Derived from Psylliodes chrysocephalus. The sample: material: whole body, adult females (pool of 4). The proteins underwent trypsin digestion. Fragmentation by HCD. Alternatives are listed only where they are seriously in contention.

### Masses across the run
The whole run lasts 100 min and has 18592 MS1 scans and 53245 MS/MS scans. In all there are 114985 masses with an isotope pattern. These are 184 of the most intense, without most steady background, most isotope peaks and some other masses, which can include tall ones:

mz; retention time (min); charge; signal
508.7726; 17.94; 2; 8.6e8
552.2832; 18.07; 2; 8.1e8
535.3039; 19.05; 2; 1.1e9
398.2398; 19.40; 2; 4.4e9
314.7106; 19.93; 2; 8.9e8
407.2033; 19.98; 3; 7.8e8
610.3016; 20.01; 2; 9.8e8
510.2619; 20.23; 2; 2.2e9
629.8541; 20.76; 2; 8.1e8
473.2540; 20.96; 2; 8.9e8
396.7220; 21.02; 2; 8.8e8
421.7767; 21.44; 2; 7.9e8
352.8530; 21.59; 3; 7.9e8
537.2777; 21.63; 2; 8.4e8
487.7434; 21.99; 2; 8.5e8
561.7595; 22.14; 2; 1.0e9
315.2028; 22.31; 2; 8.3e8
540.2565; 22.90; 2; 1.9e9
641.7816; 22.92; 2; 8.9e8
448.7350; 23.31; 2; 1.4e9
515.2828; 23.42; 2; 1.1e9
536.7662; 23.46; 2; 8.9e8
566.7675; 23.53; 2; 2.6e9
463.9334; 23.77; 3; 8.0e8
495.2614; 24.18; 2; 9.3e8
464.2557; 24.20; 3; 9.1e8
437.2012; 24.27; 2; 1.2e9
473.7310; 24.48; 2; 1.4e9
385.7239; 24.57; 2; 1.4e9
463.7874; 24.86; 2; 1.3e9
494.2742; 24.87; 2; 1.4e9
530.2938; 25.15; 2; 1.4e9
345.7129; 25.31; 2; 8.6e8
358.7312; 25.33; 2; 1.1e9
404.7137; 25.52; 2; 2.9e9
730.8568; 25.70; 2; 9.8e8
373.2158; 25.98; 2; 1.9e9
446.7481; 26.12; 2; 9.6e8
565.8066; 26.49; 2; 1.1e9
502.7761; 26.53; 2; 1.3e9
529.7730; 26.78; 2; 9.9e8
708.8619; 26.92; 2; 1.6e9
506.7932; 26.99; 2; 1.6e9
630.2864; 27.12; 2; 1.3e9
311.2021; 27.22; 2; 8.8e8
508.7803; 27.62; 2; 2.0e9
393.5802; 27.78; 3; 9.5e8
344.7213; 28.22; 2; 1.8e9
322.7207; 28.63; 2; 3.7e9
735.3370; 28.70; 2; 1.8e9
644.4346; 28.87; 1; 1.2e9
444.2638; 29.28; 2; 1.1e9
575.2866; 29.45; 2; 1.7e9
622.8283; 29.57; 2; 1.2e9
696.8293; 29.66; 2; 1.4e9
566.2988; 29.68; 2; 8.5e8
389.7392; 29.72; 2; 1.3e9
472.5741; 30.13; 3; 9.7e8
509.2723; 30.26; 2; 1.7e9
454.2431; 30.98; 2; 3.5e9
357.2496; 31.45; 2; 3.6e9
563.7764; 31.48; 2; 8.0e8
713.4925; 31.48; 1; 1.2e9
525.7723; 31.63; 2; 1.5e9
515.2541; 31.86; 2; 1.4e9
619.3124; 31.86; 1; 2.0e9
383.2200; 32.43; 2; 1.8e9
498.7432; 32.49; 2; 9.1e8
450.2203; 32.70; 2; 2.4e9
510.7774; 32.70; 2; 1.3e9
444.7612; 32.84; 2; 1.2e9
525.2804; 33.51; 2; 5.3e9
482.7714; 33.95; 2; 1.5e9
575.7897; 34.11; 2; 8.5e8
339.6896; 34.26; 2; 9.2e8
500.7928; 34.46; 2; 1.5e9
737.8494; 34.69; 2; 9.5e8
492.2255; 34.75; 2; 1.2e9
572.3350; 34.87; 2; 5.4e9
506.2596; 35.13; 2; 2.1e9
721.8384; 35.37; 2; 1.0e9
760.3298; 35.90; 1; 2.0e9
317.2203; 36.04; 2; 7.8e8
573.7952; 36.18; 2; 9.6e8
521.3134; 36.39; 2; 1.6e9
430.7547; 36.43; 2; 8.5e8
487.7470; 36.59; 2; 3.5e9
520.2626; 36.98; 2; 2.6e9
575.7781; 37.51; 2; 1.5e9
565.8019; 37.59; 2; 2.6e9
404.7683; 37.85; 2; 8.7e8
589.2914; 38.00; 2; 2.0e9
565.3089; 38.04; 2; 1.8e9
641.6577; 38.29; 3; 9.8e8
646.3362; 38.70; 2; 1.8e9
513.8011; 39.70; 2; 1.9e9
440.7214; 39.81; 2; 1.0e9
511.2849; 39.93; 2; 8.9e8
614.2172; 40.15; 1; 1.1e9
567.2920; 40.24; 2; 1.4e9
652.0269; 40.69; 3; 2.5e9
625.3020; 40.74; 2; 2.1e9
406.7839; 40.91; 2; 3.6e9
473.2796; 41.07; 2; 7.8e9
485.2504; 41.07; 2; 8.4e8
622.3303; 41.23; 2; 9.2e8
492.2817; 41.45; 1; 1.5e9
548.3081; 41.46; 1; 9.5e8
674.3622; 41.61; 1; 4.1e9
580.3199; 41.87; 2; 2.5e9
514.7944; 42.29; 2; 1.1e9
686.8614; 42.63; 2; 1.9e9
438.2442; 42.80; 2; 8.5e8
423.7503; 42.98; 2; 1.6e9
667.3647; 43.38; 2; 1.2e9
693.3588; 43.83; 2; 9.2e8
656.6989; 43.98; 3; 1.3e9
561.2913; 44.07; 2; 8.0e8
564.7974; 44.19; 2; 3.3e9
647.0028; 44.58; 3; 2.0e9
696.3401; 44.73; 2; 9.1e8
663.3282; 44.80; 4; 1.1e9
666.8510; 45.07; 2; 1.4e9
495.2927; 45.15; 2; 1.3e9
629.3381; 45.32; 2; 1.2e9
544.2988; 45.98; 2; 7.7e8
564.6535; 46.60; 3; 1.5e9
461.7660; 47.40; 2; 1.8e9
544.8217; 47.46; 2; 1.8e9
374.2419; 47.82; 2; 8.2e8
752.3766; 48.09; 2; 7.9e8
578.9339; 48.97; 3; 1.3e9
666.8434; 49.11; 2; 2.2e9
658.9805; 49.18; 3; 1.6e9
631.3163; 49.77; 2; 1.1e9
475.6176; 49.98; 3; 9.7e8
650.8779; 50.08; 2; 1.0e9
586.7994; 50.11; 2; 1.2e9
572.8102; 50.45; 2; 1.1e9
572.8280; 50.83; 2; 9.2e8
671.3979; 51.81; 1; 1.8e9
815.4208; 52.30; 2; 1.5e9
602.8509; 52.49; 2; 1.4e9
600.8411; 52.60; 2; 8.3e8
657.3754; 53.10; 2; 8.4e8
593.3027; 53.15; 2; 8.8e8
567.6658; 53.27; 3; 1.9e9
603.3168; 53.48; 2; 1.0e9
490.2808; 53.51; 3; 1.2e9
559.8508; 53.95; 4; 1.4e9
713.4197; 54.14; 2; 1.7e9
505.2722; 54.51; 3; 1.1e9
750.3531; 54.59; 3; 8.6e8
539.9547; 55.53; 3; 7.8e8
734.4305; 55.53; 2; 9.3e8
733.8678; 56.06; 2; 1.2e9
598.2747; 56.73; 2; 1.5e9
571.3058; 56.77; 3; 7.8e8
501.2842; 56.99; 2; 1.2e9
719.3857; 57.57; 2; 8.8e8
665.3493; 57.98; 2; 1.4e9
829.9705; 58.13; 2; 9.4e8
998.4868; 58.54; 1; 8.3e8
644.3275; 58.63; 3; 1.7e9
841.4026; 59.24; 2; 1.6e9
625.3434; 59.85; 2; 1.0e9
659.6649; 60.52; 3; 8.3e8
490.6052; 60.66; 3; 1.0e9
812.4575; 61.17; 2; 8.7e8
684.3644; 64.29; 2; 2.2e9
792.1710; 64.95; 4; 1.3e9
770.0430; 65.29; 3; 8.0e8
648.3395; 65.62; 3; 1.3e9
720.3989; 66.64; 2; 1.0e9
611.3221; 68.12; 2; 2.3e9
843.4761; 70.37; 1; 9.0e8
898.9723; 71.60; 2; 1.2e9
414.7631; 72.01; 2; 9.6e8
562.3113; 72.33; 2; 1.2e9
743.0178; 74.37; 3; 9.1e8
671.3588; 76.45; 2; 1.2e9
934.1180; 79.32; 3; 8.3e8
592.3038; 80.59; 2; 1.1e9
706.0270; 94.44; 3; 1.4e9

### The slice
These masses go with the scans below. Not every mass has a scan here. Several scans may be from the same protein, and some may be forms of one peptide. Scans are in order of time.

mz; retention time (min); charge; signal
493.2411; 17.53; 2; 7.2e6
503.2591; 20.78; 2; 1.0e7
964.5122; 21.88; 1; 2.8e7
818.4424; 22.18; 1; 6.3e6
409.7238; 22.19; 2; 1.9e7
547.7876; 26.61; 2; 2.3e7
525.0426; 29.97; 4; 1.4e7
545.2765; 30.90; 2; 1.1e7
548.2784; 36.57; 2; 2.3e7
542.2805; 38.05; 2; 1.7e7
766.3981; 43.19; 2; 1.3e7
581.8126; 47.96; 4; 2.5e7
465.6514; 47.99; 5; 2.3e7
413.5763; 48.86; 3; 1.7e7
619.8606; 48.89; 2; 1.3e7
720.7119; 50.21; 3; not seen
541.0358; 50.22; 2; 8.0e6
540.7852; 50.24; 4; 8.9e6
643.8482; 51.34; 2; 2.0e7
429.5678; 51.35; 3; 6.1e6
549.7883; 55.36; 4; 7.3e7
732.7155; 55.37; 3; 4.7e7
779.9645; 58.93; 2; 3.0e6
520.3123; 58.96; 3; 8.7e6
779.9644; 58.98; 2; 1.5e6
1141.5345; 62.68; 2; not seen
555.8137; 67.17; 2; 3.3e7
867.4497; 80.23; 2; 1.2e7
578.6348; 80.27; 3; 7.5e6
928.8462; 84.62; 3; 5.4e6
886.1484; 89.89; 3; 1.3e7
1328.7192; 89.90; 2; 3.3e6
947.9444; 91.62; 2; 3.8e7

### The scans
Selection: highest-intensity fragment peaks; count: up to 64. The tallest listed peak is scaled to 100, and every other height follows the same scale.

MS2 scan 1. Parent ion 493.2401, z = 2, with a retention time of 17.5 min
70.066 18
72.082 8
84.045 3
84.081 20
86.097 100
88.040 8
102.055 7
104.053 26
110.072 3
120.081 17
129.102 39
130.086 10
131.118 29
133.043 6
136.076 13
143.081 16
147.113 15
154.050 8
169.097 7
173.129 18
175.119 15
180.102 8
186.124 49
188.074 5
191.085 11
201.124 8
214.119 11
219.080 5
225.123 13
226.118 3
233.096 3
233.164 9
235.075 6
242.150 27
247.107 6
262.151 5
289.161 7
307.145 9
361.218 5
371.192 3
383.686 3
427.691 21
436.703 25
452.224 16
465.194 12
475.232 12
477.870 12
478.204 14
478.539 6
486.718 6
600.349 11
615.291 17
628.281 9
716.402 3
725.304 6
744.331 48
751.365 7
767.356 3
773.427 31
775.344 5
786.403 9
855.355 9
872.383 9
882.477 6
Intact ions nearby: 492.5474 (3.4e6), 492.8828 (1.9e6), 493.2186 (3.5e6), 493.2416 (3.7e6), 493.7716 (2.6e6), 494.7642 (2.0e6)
Best candidate: LQEYYNR
Confidence: 99%
Source protein: Glucose-6-phosphate isomerase (PSYICH_LOCUS11552, A0A9P0CXS1)
Annotation: [(84.045, "immonium E-H2O"), (86.097, "immonium L/I"), (102.055, "immonium E"), (136.076, "immonium Y"), (175.119, "y1"), (225.123, "b2-NH3"), (242.150, "b2"), (289.161, "y2"), (371.192, "b3"), (427.691, "y6-H2O 2+"), (436.703, "y6 2+"), (452.224, "y3"), (615.291, "y4"), (744.331, "y5"), (855.355, "y6-NH3"), (872.383, "y6")]

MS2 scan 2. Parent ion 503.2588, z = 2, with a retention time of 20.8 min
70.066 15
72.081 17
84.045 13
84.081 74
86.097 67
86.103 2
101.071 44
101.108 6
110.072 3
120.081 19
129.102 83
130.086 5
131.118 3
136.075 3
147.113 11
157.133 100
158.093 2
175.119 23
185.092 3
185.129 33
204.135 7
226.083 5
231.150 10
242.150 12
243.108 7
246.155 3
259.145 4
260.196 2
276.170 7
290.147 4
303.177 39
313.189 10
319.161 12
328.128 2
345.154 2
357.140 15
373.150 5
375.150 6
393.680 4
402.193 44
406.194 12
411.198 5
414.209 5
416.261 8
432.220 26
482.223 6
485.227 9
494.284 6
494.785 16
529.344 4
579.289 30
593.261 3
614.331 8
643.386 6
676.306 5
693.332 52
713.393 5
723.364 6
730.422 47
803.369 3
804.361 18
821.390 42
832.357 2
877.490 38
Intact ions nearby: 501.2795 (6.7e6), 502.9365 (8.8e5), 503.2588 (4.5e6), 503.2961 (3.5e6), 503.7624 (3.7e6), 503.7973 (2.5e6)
Best candidate: ALQNFEGAR
Confidence: 99%
Source protein: Pyrroline-5-carboxylate reductase (PSYICH_LOCUS9884, A0A9P0GHM4)
Annotation: [(84.045, "immonium E-H2O"), (86.097, "immonium L/I"), (101.071, "immonium Q"), (120.081, "immonium F"), (157.133, "a2"), (158.093, "y1-NH3"), (175.119, "y1"), (185.129, "b2"), (242.150, "LQ internal"), (243.108, "QN internal"), (246.155, "y2"), (290.147, "y5 2+"), (303.177, "y3"), (313.189, "b3"), (402.193, "y7-H2O 2+"), (411.198, "y7 2+"), (414.209, "y4-H2O"), (432.220, "y4"), (579.289, "y5"), (676.306, "y6-NH3"), (693.332, "y6"), (804.361, "y7-NH3"), (821.390, "y7")]

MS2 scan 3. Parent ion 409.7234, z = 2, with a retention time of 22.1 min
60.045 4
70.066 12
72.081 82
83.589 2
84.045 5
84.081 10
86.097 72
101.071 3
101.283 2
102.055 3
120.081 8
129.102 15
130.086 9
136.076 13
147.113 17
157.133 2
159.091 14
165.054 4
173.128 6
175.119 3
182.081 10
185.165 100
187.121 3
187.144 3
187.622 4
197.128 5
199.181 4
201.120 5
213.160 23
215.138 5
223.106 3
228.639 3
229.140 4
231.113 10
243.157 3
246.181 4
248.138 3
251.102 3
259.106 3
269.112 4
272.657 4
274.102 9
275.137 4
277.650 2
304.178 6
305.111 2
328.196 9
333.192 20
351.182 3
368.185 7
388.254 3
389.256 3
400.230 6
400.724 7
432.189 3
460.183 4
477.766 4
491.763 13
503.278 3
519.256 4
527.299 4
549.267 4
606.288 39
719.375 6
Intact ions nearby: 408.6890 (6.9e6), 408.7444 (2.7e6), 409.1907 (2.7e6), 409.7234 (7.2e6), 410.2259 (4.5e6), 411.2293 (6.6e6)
Best candidate: VLSGEWK
Confidence: 95%
Source protein: Glucose-6-phosphate isomerase (PSYICH_LOCUS11552, A0A9P0CXS1)
Annotation: [(60.045, "immonium S"), (72.081, "immonium V"), (84.045, "immonium E-H2O"), (84.081, "immonium K-NH3"), (86.097, "immonium L/I"), (102.055, "immonium E"), (129.102, "y1-H2O"), (130.086, "y1-NH3"), (147.113, "y1"), (159.091, "immonium W"), (185.165, "a2"), (213.160, "b2"), (274.102, "SGE internal"), (333.192, "y2"), (351.182, "y6-H2O 2+"), (460.183, "SGEW internal"), (519.256, "y4"), (606.288, "y5"), (719.375, "y6")]

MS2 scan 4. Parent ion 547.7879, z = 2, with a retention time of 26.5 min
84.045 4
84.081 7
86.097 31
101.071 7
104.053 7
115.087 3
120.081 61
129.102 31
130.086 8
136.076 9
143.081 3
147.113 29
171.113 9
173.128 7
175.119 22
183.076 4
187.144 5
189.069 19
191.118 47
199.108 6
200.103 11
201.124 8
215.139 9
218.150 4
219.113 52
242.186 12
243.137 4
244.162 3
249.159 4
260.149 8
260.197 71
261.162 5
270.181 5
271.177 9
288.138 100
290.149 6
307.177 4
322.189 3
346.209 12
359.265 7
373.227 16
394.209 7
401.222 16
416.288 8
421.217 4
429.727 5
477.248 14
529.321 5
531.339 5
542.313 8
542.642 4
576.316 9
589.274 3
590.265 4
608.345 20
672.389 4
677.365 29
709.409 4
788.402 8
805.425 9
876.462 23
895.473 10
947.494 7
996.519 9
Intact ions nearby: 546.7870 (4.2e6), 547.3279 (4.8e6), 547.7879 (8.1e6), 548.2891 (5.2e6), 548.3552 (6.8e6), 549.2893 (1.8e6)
Best candidate: FAAQTVMGAAK
Confidence: 99%
Source protein: Pyrroline-5-carboxylate reductase (PSYICH_LOCUS9884, A0A9P0GHM4)
Annotation: [(84.045, "immonium Q-NH3"), (84.081, "immonium K-NH3"), (101.071, "immonium Q"), (104.053, "immonium M"), (120.081, "immonium F"), (129.102, "y1-H2O"), (130.086, "y1-NH3"), (147.113, "y1"), (191.118, "a2"), (200.103, "GAA internal"), (201.124, "y2-NH3"), (218.150, "y2"), (219.113, "b2"), (271.177, "y3-H2O"), (288.138, "VMG internal"), (290.149, "b3"), (346.209, "y4"), (394.209, "y8-H2O 2+"), (429.727, "y9-H2O 2+"), (477.248, "y5"), (576.316, "y6"), (677.365, "y7"), (788.402, "y8-NH3"), (805.425, "y8"), (876.462, "y9"), (947.494, "y10")]

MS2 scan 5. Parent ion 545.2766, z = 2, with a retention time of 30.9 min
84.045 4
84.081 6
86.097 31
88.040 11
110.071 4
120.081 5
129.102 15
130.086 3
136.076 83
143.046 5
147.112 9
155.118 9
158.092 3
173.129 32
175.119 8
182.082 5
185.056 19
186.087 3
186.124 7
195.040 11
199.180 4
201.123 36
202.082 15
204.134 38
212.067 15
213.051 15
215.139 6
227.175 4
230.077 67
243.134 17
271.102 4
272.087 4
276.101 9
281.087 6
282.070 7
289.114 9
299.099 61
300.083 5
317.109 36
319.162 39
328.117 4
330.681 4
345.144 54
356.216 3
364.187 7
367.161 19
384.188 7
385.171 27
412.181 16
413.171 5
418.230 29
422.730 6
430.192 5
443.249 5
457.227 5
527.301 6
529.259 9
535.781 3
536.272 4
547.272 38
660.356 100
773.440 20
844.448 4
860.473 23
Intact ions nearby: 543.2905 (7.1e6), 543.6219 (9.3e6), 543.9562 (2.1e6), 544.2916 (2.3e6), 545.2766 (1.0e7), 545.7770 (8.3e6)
Best candidate: DNSIIEVDGK
Confidence: 99%
Source protein: Glucose-6-phosphate isomerase (PSYICH_LOCUS11552, A0A9P0CXS1)
Annotation: [(84.045, "immonium E-H2O"), (84.081, "immonium K-NH3"), (86.097, "immonium L/I"), (88.040, "a1"), (129.102, "y1-H2O"), (130.086, "y1-NH3"), (147.112, "y1"), (173.129, "SI-CO internal"), (186.124, "y2-H2O"), (199.180, "II-CO internal"), (201.123, "SI internal"), (202.082, "a2"), (204.134, "y2"), (212.067, "b2-H2O"), (213.051, "b2-NH3"), (215.139, "IE-CO internal"), (227.175, "II internal"), (230.077, "b2"), (243.134, "IE internal"), (289.114, "a3"), (299.099, "b3-H2O"), (300.083, "b3-NH3"), (317.109, "b3"), (319.162, "y3"), (330.681, "y6 2+"), (356.216, "IIE internal"), (412.181, "b4-H2O"), (413.171, "b4-NH3"), (418.230, "y4"), (430.192, "b4"), (443.249, "SIIE internal"), (457.227, "IEVD internal"), (529.259, "y5-H2O"), (536.272, "precursor-H2O 2+"), (547.272, "y5"), (660.356, "y6"), (773.440, "y7"), (860.473, "y8")]

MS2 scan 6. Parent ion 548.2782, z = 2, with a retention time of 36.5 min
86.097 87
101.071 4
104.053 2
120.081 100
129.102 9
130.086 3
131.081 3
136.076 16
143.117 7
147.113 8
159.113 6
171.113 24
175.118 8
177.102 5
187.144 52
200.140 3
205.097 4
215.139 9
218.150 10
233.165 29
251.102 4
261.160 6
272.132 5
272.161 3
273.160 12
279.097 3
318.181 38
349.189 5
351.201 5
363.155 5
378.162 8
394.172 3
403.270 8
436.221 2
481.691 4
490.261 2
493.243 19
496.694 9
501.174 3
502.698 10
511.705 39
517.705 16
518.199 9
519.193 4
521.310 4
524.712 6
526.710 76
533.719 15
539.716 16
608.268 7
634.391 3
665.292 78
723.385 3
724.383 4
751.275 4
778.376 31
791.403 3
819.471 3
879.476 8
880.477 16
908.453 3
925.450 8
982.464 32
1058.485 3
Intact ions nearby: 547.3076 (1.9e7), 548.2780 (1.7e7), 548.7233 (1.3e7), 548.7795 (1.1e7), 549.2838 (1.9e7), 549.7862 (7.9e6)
Best candidate: IGFIGDGSMAK
Confidence: 99%
Source protein: Pyrroline-5-carboxylate reductase (PSYICH_LOCUS9884, A0A9P0GHM4)
Annotation: [(86.097, "immonium L/I"), (104.053, "immonium M"), (120.081, "immonium F"), (129.102, "y1-H2O"), (130.086, "y1-NH3"), (143.117, "a2"), (147.113, "y1"), (171.113, "b2"), (177.102, "GF-CO internal"), (200.140, "y2-H2O"), (205.097, "GF internal"), (218.150, "y2"), (233.165, "FI-CO internal"), (261.160, "FI internal"), (318.181, "b3"), (349.189, "y3"), (436.221, "y4"), (493.243, "y5"), (608.268, "y6"), (665.292, "y7"), (778.376, "y8"), (925.450, "y9"), (982.464, "y10")]

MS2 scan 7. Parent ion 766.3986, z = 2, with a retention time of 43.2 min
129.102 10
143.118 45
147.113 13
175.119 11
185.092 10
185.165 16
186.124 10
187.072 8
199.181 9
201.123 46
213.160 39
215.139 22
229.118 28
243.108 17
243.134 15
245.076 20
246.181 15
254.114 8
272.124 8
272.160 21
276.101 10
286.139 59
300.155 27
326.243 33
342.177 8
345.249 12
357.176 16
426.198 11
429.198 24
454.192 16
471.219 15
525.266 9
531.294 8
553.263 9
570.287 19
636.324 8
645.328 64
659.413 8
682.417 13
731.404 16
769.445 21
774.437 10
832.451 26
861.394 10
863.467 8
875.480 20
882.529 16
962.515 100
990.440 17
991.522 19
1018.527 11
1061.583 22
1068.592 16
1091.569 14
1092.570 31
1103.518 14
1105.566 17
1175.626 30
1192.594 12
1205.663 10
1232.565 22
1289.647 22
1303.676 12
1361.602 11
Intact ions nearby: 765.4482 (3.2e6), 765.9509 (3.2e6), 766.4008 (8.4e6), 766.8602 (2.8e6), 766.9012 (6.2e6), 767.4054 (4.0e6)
Best candidate: DLGANVSTDNSLVVK
Confidence: 99%
Source protein: Pyrroline-5-carboxylate reductase (PSYICH_LOCUS9884, A0A9P0GHM4)
Annotation: [(129.102, "y1-H2O"), (147.113, "y1"), (201.123, "a2"), (229.118, "b2"), (243.108, "GAN internal"), (246.181, "y2"), (286.139, "b3"), (342.177, "GANV internal"), (345.249, "y3"), (357.176, "b4"), (454.192, "b5-NH3"), (471.219, "b5"), (531.294, "y10 2+"), (553.263, "b6-NH3"), (570.287, "b6"), (659.413, "y6"), (774.437, "y7"), (875.480, "y8"), (962.515, "y9"), (1061.583, "y10"), (1175.626, "y11"), (1303.676, "y13")]

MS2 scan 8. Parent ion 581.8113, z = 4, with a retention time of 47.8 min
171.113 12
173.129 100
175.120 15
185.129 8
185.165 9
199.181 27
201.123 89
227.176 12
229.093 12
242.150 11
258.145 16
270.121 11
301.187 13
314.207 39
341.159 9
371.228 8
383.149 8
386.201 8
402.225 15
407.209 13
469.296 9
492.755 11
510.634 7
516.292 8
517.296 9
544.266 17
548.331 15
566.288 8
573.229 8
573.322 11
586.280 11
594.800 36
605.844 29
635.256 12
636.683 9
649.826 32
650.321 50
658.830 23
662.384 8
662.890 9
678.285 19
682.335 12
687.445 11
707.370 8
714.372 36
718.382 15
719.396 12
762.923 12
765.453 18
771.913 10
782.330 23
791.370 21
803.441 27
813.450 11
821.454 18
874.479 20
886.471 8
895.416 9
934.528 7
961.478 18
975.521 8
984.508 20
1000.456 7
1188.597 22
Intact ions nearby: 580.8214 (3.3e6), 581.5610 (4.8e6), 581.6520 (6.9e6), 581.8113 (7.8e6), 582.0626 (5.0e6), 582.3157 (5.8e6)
Best candidate: GLNMHFVSNIDGTHLAEVLKK at M+1
Confidence: 90%
Source protein: Glucose-6-phosphate isomerase (PSYICH_LOCUS11552, A0A9P0CXS1)
Annotation: [(171.113, "b2"), (469.296, "y8 2+"), (548.331, "y10 2+"), (605.844, "y11 2+"), (636.683, "y17 3+"), (662.384, "y12 2+"), (662.890, "y12 2+ iso1"), (687.445, "y6"), (718.382, "y19 3+"), (762.923, "y14 2+"), (803.441, "y15-H2O 2+"), (1000.456, "b9")]

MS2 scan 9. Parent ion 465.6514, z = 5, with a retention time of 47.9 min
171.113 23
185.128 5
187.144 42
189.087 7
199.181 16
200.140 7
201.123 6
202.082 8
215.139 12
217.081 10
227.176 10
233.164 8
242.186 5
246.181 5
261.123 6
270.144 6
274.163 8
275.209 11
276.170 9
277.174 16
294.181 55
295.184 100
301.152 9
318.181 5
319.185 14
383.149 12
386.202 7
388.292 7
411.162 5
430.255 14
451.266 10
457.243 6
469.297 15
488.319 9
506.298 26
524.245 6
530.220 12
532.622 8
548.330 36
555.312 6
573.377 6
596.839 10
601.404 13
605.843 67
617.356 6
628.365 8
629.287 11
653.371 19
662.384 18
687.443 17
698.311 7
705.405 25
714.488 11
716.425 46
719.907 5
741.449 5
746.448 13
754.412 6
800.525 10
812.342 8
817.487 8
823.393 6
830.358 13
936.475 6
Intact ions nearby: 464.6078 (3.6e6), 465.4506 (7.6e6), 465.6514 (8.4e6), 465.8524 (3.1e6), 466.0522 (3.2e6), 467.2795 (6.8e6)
Best candidate: GLNMHFVSNIDGTHLAEVLKK at M+1
Confidence: 85%
Source protein: Glucose-6-phosphate isomerase (PSYICH_LOCUS11552, A0A9P0CXS1)
Annotation: [(171.113, "b2"), (275.209, "y2"), (301.152, "VSN internal"), (383.149, "NMH internal"), (388.292, "y3"), (411.162, "DGTH internal"), (469.297, "y8 2+"), (530.220, "NMHF internal"), (548.330, "y10 2+"), (596.839, "y11-H2O 2+"), (605.843, "y11 2+"), (662.384, "y12 2+"), (687.443, "y6"), (754.412, "y14-NH3 2+"), (800.525, "y7")]

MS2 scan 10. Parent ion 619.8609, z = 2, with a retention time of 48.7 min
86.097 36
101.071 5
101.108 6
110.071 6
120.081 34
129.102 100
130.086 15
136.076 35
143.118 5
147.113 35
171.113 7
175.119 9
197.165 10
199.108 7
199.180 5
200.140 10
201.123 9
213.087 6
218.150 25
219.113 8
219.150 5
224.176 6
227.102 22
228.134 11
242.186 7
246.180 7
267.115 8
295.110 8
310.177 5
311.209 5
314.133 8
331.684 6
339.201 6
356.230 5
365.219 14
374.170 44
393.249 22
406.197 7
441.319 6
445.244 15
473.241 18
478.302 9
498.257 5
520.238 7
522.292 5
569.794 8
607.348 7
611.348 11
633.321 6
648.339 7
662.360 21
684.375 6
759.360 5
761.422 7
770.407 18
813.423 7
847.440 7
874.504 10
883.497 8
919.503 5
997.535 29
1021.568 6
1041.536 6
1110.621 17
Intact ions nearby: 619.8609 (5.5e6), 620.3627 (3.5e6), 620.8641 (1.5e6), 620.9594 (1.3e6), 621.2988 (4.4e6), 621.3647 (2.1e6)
Best candidate: KLNIYELFAK
Confidence: 99%
Source protein: Glucose-6-phosphate isomerase (PSYICH_LOCUS11552, A0A9P0CXS1)
Annotation: [(86.097, "immonium L/I"), (101.108, "a1"), (120.081, "immonium F"), (129.102, "y1-H2O"), (130.086, "y1-NH3"), (136.076, "immonium Y"), (147.113, "y1"), (200.140, "y2-H2O"), (201.123, "y2-NH3"), (218.150, "y2"), (219.113, "FA internal"), (224.176, "b2-H2O"), (228.134, "LN internal"), (242.186, "b2"), (339.201, "b3-NH3"), (356.230, "b3"), (365.219, "y3"), (406.197, "IYE internal"), (478.302, "y4"), (520.238, "NIYE internal"), (607.348, "y5"), (611.348, "precursor-NH3 2+"), (761.422, "b6"), (770.407, "y6"), (874.504, "b7"), (883.497, "y7"), (997.535, "y8"), (1021.568, "b8"), (1110.621, "y9")]

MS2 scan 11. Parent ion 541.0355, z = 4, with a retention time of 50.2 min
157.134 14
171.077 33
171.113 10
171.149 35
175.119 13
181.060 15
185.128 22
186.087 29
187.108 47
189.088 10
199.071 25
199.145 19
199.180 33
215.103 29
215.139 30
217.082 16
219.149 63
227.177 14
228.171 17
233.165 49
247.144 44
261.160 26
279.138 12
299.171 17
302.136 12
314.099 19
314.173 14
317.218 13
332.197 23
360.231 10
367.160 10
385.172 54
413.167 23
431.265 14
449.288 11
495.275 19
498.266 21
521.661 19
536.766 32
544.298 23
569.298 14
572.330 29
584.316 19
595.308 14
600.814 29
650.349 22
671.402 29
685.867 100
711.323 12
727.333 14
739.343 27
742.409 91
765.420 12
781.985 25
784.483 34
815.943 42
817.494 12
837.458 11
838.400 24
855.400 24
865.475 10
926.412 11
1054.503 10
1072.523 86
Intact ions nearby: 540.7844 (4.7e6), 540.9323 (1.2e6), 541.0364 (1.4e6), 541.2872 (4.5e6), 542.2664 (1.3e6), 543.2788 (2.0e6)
Best candidate: ESDVVFLAVKPHVFC(+57.02)DAVK at M+1
Confidence: 99%
Source protein: Pyrroline-5-carboxylate reductase (PSYICH_LOCUS9884, A0A9P0GHM4)
Annotation: [(189.088, "a2"), (199.071, "b2-H2O"), (217.082, "b2"), (228.171, "y2-H2O"), (302.136, "SDV internal"), (314.099, "b3-H2O"), (314.173, "DVV internal"), (317.218, "y3"), (332.197, "FLA internal"), (360.231, "VFL internal"), (413.167, "b4-H2O"), (431.265, "VFLA internal"), (495.275, "y13 3+"), (536.766, "y9 2+"), (544.298, "y14 3+"), (600.814, "y10 2+"), (650.349, "y11 2+"), (685.867, "y12 2+"), (739.343, "y6"), (742.409, "y13 2+"), (815.943, "y14 2+"), (865.475, "y15 2+"), (1072.523, "y9")]

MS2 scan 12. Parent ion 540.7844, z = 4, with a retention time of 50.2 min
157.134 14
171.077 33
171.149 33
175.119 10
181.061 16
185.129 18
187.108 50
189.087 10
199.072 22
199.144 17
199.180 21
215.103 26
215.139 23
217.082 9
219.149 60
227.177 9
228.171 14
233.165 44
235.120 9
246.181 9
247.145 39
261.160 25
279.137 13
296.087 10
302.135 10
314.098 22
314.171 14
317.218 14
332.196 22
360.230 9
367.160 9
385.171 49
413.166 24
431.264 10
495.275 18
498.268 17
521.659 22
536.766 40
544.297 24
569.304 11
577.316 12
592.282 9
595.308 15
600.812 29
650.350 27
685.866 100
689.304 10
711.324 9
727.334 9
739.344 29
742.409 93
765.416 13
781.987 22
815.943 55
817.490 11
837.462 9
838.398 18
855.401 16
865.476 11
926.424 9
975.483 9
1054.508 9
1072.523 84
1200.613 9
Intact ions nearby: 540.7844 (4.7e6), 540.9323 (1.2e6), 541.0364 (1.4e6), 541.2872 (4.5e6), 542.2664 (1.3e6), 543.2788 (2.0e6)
Best candidate: ESDVVFLAVKPHVFC(+57.02)DAVK
Confidence: 99%
Source protein: Pyrroline-5-carboxylate reductase (PSYICH_LOCUS9884, A0A9P0GHM4)
Annotation: [(157.134, "LA-CO internal"), (171.149, "VV-CO internal"), (185.129, "LA internal"), (187.108, "DV-CO internal"), (189.087, "a2"), (199.072, "b2-H2O"), (199.144, "VV internal"), (215.103, "DV internal"), (217.082, "b2"), (219.149, "VF-CO internal"), (228.171, "y2-H2O"), (233.165, "FL-CO internal"), (235.120, "PH internal"), (246.181, "y2"), (247.145, "VF internal"), (261.160, "FL internal"), (302.135, "SDV internal"), (314.098, "b3-H2O"), (314.171, "DVV internal"), (317.218, "y3"), (332.196, "FLA internal"), (360.230, "VFL internal"), (413.166, "b4-H2O"), (431.264, "VFLA internal"), (495.275, "y13 3+"), (536.766, "y9 2+"), (544.297, "y14 3+"), (577.316, "y15 3+"), (600.812, "y10 2+"), (650.350, "y11 2+"), (685.866, "y12 2+"), (739.344, "y6"), (742.409, "y13 2+"), (815.943, "y14 2+"), (865.476, "y15 2+"), (1054.508, "y9-H2O"), (1072.523, "y9"), (1200.613, "y10")]

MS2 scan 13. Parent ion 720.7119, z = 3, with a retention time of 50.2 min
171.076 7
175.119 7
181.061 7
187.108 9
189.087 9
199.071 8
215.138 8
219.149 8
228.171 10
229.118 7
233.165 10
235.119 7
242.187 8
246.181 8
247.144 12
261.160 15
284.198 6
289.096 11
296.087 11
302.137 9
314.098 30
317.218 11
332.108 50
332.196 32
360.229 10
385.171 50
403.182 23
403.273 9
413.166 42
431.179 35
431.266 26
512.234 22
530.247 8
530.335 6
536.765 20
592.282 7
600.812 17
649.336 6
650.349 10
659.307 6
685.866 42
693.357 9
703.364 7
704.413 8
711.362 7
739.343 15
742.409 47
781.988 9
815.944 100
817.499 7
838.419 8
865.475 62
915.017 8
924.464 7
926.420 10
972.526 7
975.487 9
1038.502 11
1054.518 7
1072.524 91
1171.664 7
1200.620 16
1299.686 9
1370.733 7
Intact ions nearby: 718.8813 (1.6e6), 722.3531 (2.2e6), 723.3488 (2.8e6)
The same neutral mass as scan 12, in a different charge state and at about the same time. The peaks in common include scan 12's y9 2+, y10, y10 2+, y11 2+, y12 2+, y13 2+, y14 2+ and y15 2+.
Best candidate: ESDVVFLAVKPHVFC(+57.02)DAVK
Confidence: 99%
Source protein: Pyrroline-5-carboxylate reductase (PSYICH_LOCUS9884, A0A9P0GHM4)
Annotation: [(189.087, "a2"), (199.071, "b2-H2O"), (219.149, "VF-CO internal"), (228.171, "y2-H2O"), (233.165, "FL-CO internal"), (235.119, "PH internal"), (246.181, "y2"), (247.144, "VF internal"), (261.160, "FL internal"), (284.198, "LAV internal"), (302.137, "SDV internal"), (314.098, "b3-H2O"), (317.218, "y3"), (332.108, "b3"), (332.196, "FLA internal"), (360.229, "VFL internal"), (403.182, "a4"), (413.166, "b4-H2O"), (431.179, "b4"), (431.266, "VFLA internal"), (512.234, "b5-H2O"), (530.247, "b5"), (536.765, "y9 2+"), (592.282, "y5"), (600.812, "y10 2+"), (650.349, "y11 2+"), (659.307, "b6-H2O"), (685.866, "y12 2+"), (739.343, "y6"), (742.409, "y13 2+"), (815.944, "y14 2+"), (838.419, "y7"), (865.475, "y15 2+"), (915.017, "y16 2+"), (972.526, "y17 2+"), (1054.518, "y9-H2O"), (1072.524, "y9"), (1200.620, "y10"), (1299.686, "y11"), (1370.733, "y12")]

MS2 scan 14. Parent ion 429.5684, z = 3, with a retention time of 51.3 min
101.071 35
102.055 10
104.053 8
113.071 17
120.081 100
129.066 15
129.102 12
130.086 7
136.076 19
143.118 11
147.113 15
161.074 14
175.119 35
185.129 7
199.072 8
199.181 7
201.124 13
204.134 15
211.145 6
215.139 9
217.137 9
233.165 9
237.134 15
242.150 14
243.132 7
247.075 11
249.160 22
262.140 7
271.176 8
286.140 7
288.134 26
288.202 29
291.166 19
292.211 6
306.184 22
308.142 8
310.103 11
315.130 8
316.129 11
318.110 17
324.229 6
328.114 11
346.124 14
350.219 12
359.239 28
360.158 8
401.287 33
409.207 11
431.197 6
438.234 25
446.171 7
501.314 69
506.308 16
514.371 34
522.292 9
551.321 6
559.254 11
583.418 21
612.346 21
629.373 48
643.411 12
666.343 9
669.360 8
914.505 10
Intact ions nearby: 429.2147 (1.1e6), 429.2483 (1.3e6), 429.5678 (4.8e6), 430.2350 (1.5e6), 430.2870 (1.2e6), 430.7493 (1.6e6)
Best candidate: GAIMDAVQAAALR
Confidence: 99%
Source protein: Pyrroline-5-carboxylate reductase (PSYICH_LOCUS9884, A0A9P0GHM4)
Annotation: [(101.071, "a2"), (104.053, "immonium M"), (129.066, "b2"), (175.119, "y1"), (242.150, "b3"), (271.176, "y2-NH3"), (286.140, "DAV internal"), (288.202, "y2"), (318.110, "MDA internal"), (359.239, "y3"), (360.158, "IMD internal"), (431.197, "AIMD internal"), (501.314, "y5"), (559.254, "b6"), (612.346, "y6-NH3"), (629.373, "y6"), (914.505, "y9")]
Likely interfering peptide: VHLVGIDIFSGK, 3+, precursor 428.92. Ions: y1 147.113, y2 204.134, b2 237.134, y3 291.166, b3 350.219, y4 438.234, b5 506.308, y5 551.321, y6 666.343

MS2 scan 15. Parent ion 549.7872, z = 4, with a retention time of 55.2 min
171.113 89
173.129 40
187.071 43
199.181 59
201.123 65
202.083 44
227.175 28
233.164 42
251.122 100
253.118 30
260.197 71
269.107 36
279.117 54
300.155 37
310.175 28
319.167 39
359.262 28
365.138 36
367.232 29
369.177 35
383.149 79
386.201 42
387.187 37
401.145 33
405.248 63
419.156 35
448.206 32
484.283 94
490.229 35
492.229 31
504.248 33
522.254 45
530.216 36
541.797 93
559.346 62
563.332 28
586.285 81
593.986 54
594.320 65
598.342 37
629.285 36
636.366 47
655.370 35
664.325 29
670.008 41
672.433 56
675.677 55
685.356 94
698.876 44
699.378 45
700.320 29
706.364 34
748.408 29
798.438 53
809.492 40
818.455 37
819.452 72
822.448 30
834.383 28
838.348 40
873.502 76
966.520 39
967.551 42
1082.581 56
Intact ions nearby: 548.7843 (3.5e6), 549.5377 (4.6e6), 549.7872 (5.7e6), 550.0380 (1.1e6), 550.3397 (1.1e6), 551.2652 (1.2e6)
Best candidate: GLNMHFVSNIDGTHLAEVLK at M+1
Confidence: 99%
Source protein: Glucose-6-phosphate isomerase (PSYICH_LOCUS11552, A0A9P0CXS1)
Annotation: [(171.113, "b2"), (260.197, "y2"), (300.155, "AEV internal"), (359.262, "y3"), (383.149, "NMH internal"), (387.187, "IDGT internal"), (405.248, "y7 2+"), (484.283, "y9 2+"), (492.229, "b9-NH3 2+"), (530.216, "NMHF internal"), (541.797, "y10 2+"), (559.346, "y5"), (593.986, "y16 3+"), (594.320, "y16 3+ iso1"), (598.342, "y11 2+"), (655.370, "y12 2+"), (672.433, "y6"), (675.677, "y18 3+"), (698.876, "y13 2+"), (699.378, "y13 2+ iso1"), (700.320, "b6"), (748.408, "y14 2+"), (809.492, "y7"), (967.551, "y9"), (1082.581, "y10")]

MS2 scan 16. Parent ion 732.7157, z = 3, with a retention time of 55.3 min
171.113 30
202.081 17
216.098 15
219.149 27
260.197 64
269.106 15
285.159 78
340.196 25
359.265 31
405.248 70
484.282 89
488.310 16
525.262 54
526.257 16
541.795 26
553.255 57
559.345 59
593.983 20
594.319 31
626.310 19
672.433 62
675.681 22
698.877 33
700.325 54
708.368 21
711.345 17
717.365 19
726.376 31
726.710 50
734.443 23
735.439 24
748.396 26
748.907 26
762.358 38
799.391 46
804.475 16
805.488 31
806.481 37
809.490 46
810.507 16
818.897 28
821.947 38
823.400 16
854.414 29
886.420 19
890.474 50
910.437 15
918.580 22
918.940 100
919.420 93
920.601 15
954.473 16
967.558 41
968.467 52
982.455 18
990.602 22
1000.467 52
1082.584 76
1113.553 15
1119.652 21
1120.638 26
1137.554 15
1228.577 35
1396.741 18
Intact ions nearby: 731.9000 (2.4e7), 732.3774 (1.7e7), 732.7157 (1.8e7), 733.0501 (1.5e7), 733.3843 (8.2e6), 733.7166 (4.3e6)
Best candidate: GLNMHFVSNIDGTHLAEVLK at M+1
Confidence: 99%
Source protein: Glucose-6-phosphate isomerase (PSYICH_LOCUS11552, A0A9P0CXS1)
Annotation: [(171.113, "b2"), (202.081, "SN internal"), (260.197, "y2"), (269.106, "MH internal"), (285.159, "b3"), (359.265, "y3"), (405.248, "y7 2+"), (484.282, "y9 2+"), (488.310, "y4"), (525.262, "a5"), (541.795, "y10 2+"), (553.255, "b5"), (559.345, "y5"), (672.433, "y6"), (675.681, "y18 3+"), (698.877, "y13 2+"), (700.325, "b6"), (726.376, "precursor-H2O 3+"), (726.710, "precursor-NH3 3+"), (762.358, "b14 2+"), (799.391, "b7"), (809.490, "y7"), (818.897, "b15 2+"), (821.947, "y15 2+"), (854.414, "b16 2+"), (886.420, "b8"), (890.474, "y16 2+"), (918.940, "b17 2+"), (967.558, "y9"), (968.467, "b18 2+"), (982.455, "b9-H2O"), (1000.467, "b9"), (1082.584, "y10"), (1113.553, "b10"), (1228.577, "b11"), (1396.741, "y13")]

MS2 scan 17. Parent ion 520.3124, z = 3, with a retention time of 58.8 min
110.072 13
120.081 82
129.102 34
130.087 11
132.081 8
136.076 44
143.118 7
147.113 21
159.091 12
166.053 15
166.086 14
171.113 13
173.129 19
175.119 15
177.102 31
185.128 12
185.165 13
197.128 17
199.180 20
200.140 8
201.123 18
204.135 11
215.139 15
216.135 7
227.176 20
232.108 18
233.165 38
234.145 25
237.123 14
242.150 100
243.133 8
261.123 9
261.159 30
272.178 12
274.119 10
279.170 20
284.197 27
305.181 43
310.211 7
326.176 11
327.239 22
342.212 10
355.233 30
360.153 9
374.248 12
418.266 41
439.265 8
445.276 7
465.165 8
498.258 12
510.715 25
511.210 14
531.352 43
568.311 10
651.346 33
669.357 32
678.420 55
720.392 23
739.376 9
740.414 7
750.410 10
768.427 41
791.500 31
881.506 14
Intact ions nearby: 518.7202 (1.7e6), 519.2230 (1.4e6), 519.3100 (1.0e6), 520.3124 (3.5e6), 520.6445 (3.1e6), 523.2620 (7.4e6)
Best candidate: KVNPETVLFIIASK
Confidence: 99%
Source protein: Glucose-6-phosphate isomerase (PSYICH_LOCUS11552, A0A9P0CXS1)
Annotation: [(120.081, "immonium F"), (129.102, "y1-H2O"), (130.087, "y1-NH3"), (147.113, "y1"), (185.128, "IA internal"), (199.180, "II-CO internal"), (201.123, "y4-NH3 2+"), (216.135, "y2-H2O"), (227.176, "II internal"), (233.165, "LF-CO internal"), (234.145, "y2"), (261.159, "LF internal"), (305.181, "y3"), (326.176, "b6-H2O 2+"), (342.212, "b3"), (418.266, "y4"), (439.265, "b4"), (531.352, "y5"), (568.311, "b5"), (651.346, "b6-H2O"), (669.357, "b6"), (678.420, "y6"), (750.410, "b7-H2O"), (768.427, "b7"), (791.500, "y7"), (881.506, "b8")]

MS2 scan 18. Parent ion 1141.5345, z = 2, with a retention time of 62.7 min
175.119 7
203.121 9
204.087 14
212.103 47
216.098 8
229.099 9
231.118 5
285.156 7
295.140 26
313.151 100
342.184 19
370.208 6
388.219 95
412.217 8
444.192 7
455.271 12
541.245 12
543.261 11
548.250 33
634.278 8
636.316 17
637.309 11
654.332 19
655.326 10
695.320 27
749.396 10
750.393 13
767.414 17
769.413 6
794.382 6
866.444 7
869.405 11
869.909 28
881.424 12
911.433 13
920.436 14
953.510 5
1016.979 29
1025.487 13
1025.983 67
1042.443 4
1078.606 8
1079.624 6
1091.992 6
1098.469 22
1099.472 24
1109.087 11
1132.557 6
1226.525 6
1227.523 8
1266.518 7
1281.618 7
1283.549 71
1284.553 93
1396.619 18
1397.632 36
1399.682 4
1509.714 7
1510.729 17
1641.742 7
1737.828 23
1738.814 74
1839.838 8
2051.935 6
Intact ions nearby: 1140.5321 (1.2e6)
Best candidate: VMPNTPMLIGQ(+0.98)GC(+57.02)SVFC(+57.02)PGSK at M+1
Confidence: 55%
Other contenders: VMPNTPMLIGQGC(+57.02)SVFC(+57.02)PGSK at M+2 - 30%
The extra dalton could be deamidation or an isotope peak.
Source protein: Pyrroline-5-carboxylate reductase (PSYICH_LOCUS9884, A0A9P0GHM4)
Annotation, assuming the first: [(203.121, "a2"), (212.103, "PN internal"), (216.098, "NT internal"), (231.118, "b2"), (295.140, "PNT-H2O internal"), (313.151, "PNT internal"), (342.184, "PML internal"), (370.208, "y4-H2O"), (388.219, "y4"), (444.192, "MPNT internal"), (455.271, "PMLI internal"), (541.245, "PNTPM internal"), (543.261, "b5"), (548.250, "y5"), (654.332, "PNTPML internal"), (695.320, "y6"), (794.382, "y7"), (866.444, "b8-H2O"), (869.909, "y16 2+"), (881.424, "y8"), (911.433, "y17-H2O 2+"), (920.436, "y17 2+"), (1016.979, "y19-H2O 2+"), (1025.983, "y19 2+"), (1098.469, "y10"), (1099.472, "y10 iso1"), (1227.523, "y11"), (1266.518, "y12-H2O"), (1284.553, "y12"), (1397.632, "y13"), (1510.729, "y14"), (1641.742, "y15"), (1738.814, "y16"), (1839.838, "y17")]

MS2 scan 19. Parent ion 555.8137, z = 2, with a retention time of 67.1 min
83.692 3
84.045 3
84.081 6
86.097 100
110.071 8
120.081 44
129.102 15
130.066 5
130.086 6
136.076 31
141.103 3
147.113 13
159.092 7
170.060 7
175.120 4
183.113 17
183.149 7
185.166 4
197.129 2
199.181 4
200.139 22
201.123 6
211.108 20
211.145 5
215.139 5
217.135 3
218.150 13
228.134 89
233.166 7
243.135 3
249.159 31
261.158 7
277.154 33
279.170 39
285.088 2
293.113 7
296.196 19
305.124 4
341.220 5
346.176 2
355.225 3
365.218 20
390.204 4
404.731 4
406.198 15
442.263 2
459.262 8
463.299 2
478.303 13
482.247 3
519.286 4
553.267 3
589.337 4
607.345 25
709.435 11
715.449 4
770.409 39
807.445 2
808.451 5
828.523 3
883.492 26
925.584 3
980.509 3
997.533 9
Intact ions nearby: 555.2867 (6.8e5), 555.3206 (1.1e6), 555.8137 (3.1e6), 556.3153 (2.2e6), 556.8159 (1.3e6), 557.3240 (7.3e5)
Against scan 10, this peptide measures about 128.09 Da lighter. Shared peaks include scan 10's y1, y2, y3, y4, y5, y6, y7 and y8. Moved by the same mass: that scan's b3 to 228.134 (b2 here).
Best candidate: LNIYELFAK
Confidence: 99%
Source protein: Glucose-6-phosphate isomerase (PSYICH_LOCUS11552, A0A9P0CXS1)
Annotation: [(84.045, "immonium E-H2O"), (84.081, "immonium K-NH3"), (86.097, "immonium L/I"), (120.081, "immonium F"), (129.102, "y1-H2O"), (130.086, "y1-NH3"), (136.076, "immonium Y"), (147.113, "y1"), (200.139, "a2"), (201.123, "y2-NH3"), (211.108, "b2-NH3"), (215.139, "EL-CO internal"), (218.150, "y2"), (228.134, "b2"), (233.166, "LF-CO internal"), (243.135, "EL internal"), (249.159, "IY-CO internal"), (261.158, "LF internal"), (277.154, "IY internal"), (293.113, "YE internal"), (341.220, "b3"), (365.218, "y3"), (390.204, "ELF internal"), (406.198, "IYE internal"), (478.303, "y4"), (553.267, "YELF internal"), (589.337, "y5-H2O"), (607.345, "y5"), (770.409, "y6"), (883.492, "y7"), (980.509, "y8-NH3"), (997.533, "y8")]

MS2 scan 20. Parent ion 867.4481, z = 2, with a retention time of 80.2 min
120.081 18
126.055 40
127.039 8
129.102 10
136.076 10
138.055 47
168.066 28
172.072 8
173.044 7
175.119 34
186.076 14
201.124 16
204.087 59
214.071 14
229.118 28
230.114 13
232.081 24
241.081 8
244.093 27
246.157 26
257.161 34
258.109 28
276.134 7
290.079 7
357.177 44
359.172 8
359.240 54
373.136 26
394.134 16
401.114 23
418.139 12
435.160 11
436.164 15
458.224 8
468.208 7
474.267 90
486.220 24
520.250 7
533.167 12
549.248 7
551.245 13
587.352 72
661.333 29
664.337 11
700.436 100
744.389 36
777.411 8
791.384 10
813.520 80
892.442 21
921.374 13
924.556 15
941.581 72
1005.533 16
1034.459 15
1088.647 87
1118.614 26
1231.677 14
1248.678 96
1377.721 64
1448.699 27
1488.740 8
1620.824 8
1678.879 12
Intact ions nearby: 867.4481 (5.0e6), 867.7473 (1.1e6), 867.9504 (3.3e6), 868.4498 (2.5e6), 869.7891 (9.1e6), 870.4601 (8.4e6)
Best candidate: IDQEC(+57.02)FQLLIDLAR
Confidence: 99%
Source protein: Glucose-6-phosphate isomerase (PSYICH_LOCUS11552, A0A9P0CXS1)
Annotation: [(120.081, "immonium F"), (175.119, "y1"), (201.124, "a2"), (229.118, "b2"), (230.114, "QE-CO internal"), (244.093, "DQ internal"), (246.157, "y2"), (258.109, "QE internal"), (276.134, "FQ internal"), (290.079, "EC(+57.02) internal"), (357.177, "b3"), (359.240, "y3"), (373.136, "DQE internal"), (418.139, "QEC(+57.02) internal"), (436.164, "C(+57.02)FQ internal"), (458.224, "a4"), (468.208, "b4-H2O"), (474.267, "y4"), (486.220, "b4"), (533.167, "DQEC(+57.02) internal"), (549.248, "C(+57.02)FQL internal"), (587.352, "y5"), (700.436, "y6"), (744.389, "y12-H2O 2+"), (813.520, "y7"), (921.374, "b7"), (924.556, "y8-NH3"), (941.581, "y8"), (1034.459, "b8"), (1088.647, "y9"), (1248.678, "y10"), (1377.721, "y11"), (1488.740, "b12")]

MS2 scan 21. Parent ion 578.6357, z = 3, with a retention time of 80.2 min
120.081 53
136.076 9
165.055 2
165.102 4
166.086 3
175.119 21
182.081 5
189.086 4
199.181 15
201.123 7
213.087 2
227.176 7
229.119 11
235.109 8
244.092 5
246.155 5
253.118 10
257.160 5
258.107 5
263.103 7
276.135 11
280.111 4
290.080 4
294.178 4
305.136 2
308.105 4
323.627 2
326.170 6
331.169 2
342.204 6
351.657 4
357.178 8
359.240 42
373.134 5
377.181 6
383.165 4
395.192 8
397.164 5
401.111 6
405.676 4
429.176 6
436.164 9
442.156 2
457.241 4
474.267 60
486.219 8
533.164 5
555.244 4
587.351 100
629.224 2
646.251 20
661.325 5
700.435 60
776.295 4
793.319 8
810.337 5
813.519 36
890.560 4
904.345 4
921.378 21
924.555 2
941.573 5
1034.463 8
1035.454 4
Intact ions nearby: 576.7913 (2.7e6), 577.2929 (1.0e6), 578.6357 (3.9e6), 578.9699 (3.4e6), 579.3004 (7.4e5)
The same neutral mass as scan 20, at another charge and at about the same time. Shared peaks include scan 20's y1, y2, y3, y4, y5, y6, y7 and y8.
Best candidate: IDQEC(+57.02)FQLLIDLAR
Confidence: 99%
Source protein: Glucose-6-phosphate isomerase (PSYICH_LOCUS11552, A0A9P0CXS1)
Annotation: [(120.081, "immonium F"), (175.119, "y1"), (199.181, "LL-CO internal"), (201.123, "a2"), (227.176, "LL internal"), (229.119, "b2"), (244.092, "DQ internal"), (246.155, "y2"), (258.107, "QE internal"), (276.135, "FQ internal"), (280.111, "C(+57.02)F-CO internal"), (290.080, "EC(+57.02) internal"), (294.178, "y5 2+"), (308.105, "C(+57.02)F internal"), (342.204, "y6-NH3 2+"), (357.178, "b3"), (359.240, "y3"), (373.134, "DQE internal"), (436.164, "C(+57.02)FQ internal"), (457.241, "y4-NH3"), (474.267, "y4"), (486.219, "b4"), (533.164, "DQEC(+57.02) internal"), (587.351, "y5"), (629.224, "b5-NH3"), (646.251, "b5"), (700.435, "y6"), (776.295, "b6-NH3"), (793.319, "b6"), (813.519, "y7"), (904.345, "b7-NH3"), (921.378, "b7"), (924.555, "y8-NH3"), (941.573, "y8"), (1034.463, "b8")]

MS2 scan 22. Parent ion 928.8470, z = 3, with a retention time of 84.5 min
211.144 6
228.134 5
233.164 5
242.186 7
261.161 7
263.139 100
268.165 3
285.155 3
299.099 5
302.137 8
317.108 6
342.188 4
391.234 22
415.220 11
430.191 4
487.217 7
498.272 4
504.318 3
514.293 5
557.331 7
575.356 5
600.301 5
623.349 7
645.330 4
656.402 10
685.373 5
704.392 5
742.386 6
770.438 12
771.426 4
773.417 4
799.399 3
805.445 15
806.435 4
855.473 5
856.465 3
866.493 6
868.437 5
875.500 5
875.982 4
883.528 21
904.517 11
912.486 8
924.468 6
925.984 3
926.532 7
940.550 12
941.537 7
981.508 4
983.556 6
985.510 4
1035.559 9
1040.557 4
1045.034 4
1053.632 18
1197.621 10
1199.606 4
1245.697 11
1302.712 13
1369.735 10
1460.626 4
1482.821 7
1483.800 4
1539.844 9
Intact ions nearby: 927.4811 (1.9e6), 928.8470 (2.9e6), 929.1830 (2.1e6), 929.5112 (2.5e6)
Best candidate: KITDVVNIGIGGSDLGPLMVTEALKPF
Confidence: 99%
Source protein: Glucose-6-phosphate isomerase (PSYICH_LOCUS11552, A0A9P0CXS1)
Annotation: [(211.144, "PL internal"), (228.134, "NI internal"), (242.186, "b2"), (263.139, "y2"), (268.165, "LGP internal"), (285.155, "NIG internal"), (302.137, "TEA internal"), (317.108, "GGSD internal"), (342.188, "PLM internal"), (391.234, "y3"), (415.220, "TDVV internal"), (504.318, "y4"), (557.331, "b5"), (575.356, "y5"), (623.349, "y11 2+"), (656.402, "b6"), (685.373, "b14 2+"), (704.392, "y6"), (770.438, "b7"), (805.445, "y7"), (866.493, "b8-NH3"), (875.500, "b18 2+"), (883.528, "b8"), (904.517, "y8"), (940.550, "b9"), (1035.559, "y9"), (1053.632, "b10"), (1245.697, "y11"), (1302.712, "y12"), (1369.735, "b14"), (1482.821, "b15"), (1539.844, "b16")]

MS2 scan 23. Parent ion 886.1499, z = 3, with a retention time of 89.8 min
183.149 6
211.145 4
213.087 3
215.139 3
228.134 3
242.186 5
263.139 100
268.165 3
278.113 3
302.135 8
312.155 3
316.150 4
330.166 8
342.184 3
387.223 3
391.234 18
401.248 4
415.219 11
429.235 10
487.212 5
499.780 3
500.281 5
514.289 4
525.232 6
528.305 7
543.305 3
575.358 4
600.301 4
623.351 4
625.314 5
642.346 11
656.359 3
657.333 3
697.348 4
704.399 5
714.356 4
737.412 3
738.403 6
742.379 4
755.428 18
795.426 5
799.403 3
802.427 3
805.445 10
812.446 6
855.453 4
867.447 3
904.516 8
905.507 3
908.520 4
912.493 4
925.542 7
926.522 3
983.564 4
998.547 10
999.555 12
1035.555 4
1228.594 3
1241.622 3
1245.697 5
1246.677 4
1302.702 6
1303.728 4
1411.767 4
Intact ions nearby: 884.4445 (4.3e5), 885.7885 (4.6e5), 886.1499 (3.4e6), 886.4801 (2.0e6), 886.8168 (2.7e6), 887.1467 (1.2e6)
Relative to scan 22, this peptide measures about 128.09 Da lighter. The peaks in common include scan 22's y5, y6, y7, y8, y9, y11, y11 2+ and y12. Moved by the same mass: scan 22's b5 to 429.235 (b4 here), b6 to 528.305 (b5 here), b7 to 642.346 (b6 here), b8 to 755.428 (b7 here), b9 to 812.446 (b8 here).
Best candidate: ITDVVNIGIGGSDLGPLMVTEALKPF
Confidence: 99%
Source protein: Glucose-6-phosphate isomerase (PSYICH_LOCUS11552, A0A9P0CXS1)
Annotation: [(183.149, "PL-CO internal"), (211.145, "PL internal"), (215.139, "b2"), (228.134, "NI internal"), (242.186, "LK internal"), (263.139, "y2"), (268.165, "LGP internal"), (302.135, "TEA internal"), (312.155, "b3-H2O"), (316.150, "TDV internal"), (330.166, "b3"), (342.184, "PLM internal"), (391.234, "y3"), (415.219, "TDVV internal"), (429.235, "b4"), (528.305, "b5"), (575.358, "y5"), (623.351, "y11 2+"), (625.314, "b6-NH3"), (642.346, "b6"), (704.399, "y6"), (737.412, "b7-H2O"), (738.403, "b7-NH3"), (755.428, "b7"), (795.426, "b8-NH3"), (805.445, "y7"), (812.446, "b8"), (904.516, "y8"), (908.520, "b9-NH3"), (925.542, "b9"), (1035.555, "y9"), (1241.622, "b13"), (1245.697, "y11"), (1302.702, "y12")]

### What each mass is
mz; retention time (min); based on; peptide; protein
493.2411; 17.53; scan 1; LQEYYNR; Glucose-6-phosphate isomerase (A0A9P0CXS1)
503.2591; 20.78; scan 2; ALQNFEGAR; Pyrroline-5-carboxylate reductase (A0A9P0GHM4)
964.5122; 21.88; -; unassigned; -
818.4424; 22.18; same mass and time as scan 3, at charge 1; VLSGEWK; Glucose-6-phosphate isomerase (A0A9P0CXS1)
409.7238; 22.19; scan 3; VLSGEWK; Glucose-6-phosphate isomerase (A0A9P0CXS1)
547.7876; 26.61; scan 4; FAAQTVMGAAK; Pyrroline-5-carboxylate reductase (A0A9P0GHM4)
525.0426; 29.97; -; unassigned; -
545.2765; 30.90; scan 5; DNSIIEVDGK; Glucose-6-phosphate isomerase (A0A9P0CXS1)
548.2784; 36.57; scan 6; IGFIGDGSMAK; Pyrroline-5-carboxylate reductase (A0A9P0GHM4)
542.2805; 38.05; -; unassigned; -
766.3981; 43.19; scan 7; DLGANVSTDNSLVVK; Pyrroline-5-carboxylate reductase (A0A9P0GHM4)
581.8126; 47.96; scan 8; GLNMHFVSNIDGTHLAEVLKK at M+1; Glucose-6-phosphate isomerase (A0A9P0CXS1)
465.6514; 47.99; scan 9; GLNMHFVSNIDGTHLAEVLKK at M+1; Glucose-6-phosphate isomerase (A0A9P0CXS1)
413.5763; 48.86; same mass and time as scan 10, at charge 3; KLNIYELFAK; Glucose-6-phosphate isomerase (A0A9P0CXS1)
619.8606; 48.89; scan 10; KLNIYELFAK; Glucose-6-phosphate isomerase (A0A9P0CXS1)
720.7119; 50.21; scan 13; ESDVVFLAVKPHVFC(+57.02)DAVK; Pyrroline-5-carboxylate reductase (A0A9P0GHM4)
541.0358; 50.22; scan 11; ESDVVFLAVKPHVFC(+57.02)DAVK at M+1; Pyrroline-5-carboxylate reductase (A0A9P0GHM4)
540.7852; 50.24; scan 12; ESDVVFLAVKPHVFC(+57.02)DAVK; Pyrroline-5-carboxylate reductase (A0A9P0GHM4)
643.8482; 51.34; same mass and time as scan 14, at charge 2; GAIMDAVQAAALR; Pyrroline-5-carboxylate reductase (A0A9P0GHM4)
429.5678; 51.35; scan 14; GAIMDAVQAAALR; Pyrroline-5-carboxylate reductase (A0A9P0GHM4)
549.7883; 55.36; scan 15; GLNMHFVSNIDGTHLAEVLK at M+1; Glucose-6-phosphate isomerase (A0A9P0CXS1)
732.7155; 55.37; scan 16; GLNMHFVSNIDGTHLAEVLK at M+1; Glucose-6-phosphate isomerase (A0A9P0CXS1)
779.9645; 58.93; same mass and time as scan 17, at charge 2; KVNPETVLFIIASK; Glucose-6-phosphate isomerase (A0A9P0CXS1)
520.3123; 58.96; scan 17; KVNPETVLFIIASK; Glucose-6-phosphate isomerase (A0A9P0CXS1)
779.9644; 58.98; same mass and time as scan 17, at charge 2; KVNPETVLFIIASK; Glucose-6-phosphate isomerase (A0A9P0CXS1)
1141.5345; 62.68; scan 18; VMPNTPMLIGQ(+0.98)GC(+57.02)SVFC(+57.02)PGSK at M+1 (uncertain); Pyrroline-5-carboxylate reductase (A0A9P0GHM4)
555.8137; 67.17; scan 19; LNIYELFAK; Glucose-6-phosphate isomerase (A0A9P0CXS1)
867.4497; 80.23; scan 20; IDQEC(+57.02)FQLLIDLAR; Glucose-6-phosphate isomerase (A0A9P0CXS1)
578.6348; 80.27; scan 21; IDQEC(+57.02)FQLLIDLAR; Glucose-6-phosphate isomerase (A0A9P0CXS1)
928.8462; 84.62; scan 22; KITDVVNIGIGGSDLGPLMVTEALKPF; Glucose-6-phosphate isomerase (A0A9P0CXS1)
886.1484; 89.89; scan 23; ITDVVNIGIGGSDLGPLMVTEALKPF; Glucose-6-phosphate isomerase (A0A9P0CXS1)
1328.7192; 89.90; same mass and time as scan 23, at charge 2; ITDVVNIGIGGSDLGPLMVTEALKPF; Glucose-6-phosphate isomerase (A0A9P0CXS1)
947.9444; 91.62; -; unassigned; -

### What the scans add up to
- Scans 1, 3, 5, 8, 9, 10, 15, 16, 17, 19, 20, 21, 22 and 23: 11 peptides of Glucose-6-phosphate isomerase (PSYICH_LOCUS11552, A0A9P0CXS1). These scans cover residues 16-22, 26-35, 64-77, 111-120, 140-146, 152-178 and 181-214 of its 571 residues.
- Scans 2, 4, 6, 7, 11, 12, 13, 14 and 18: 7 peptides of Pyrroline-5-carboxylate reductase (PSYICH_LOCUS9884, A0A9P0GHM4). These scans cover residues 34-44, 76-109, 140-148, 152-172, 237-247 and 284-296 of its 309 residues.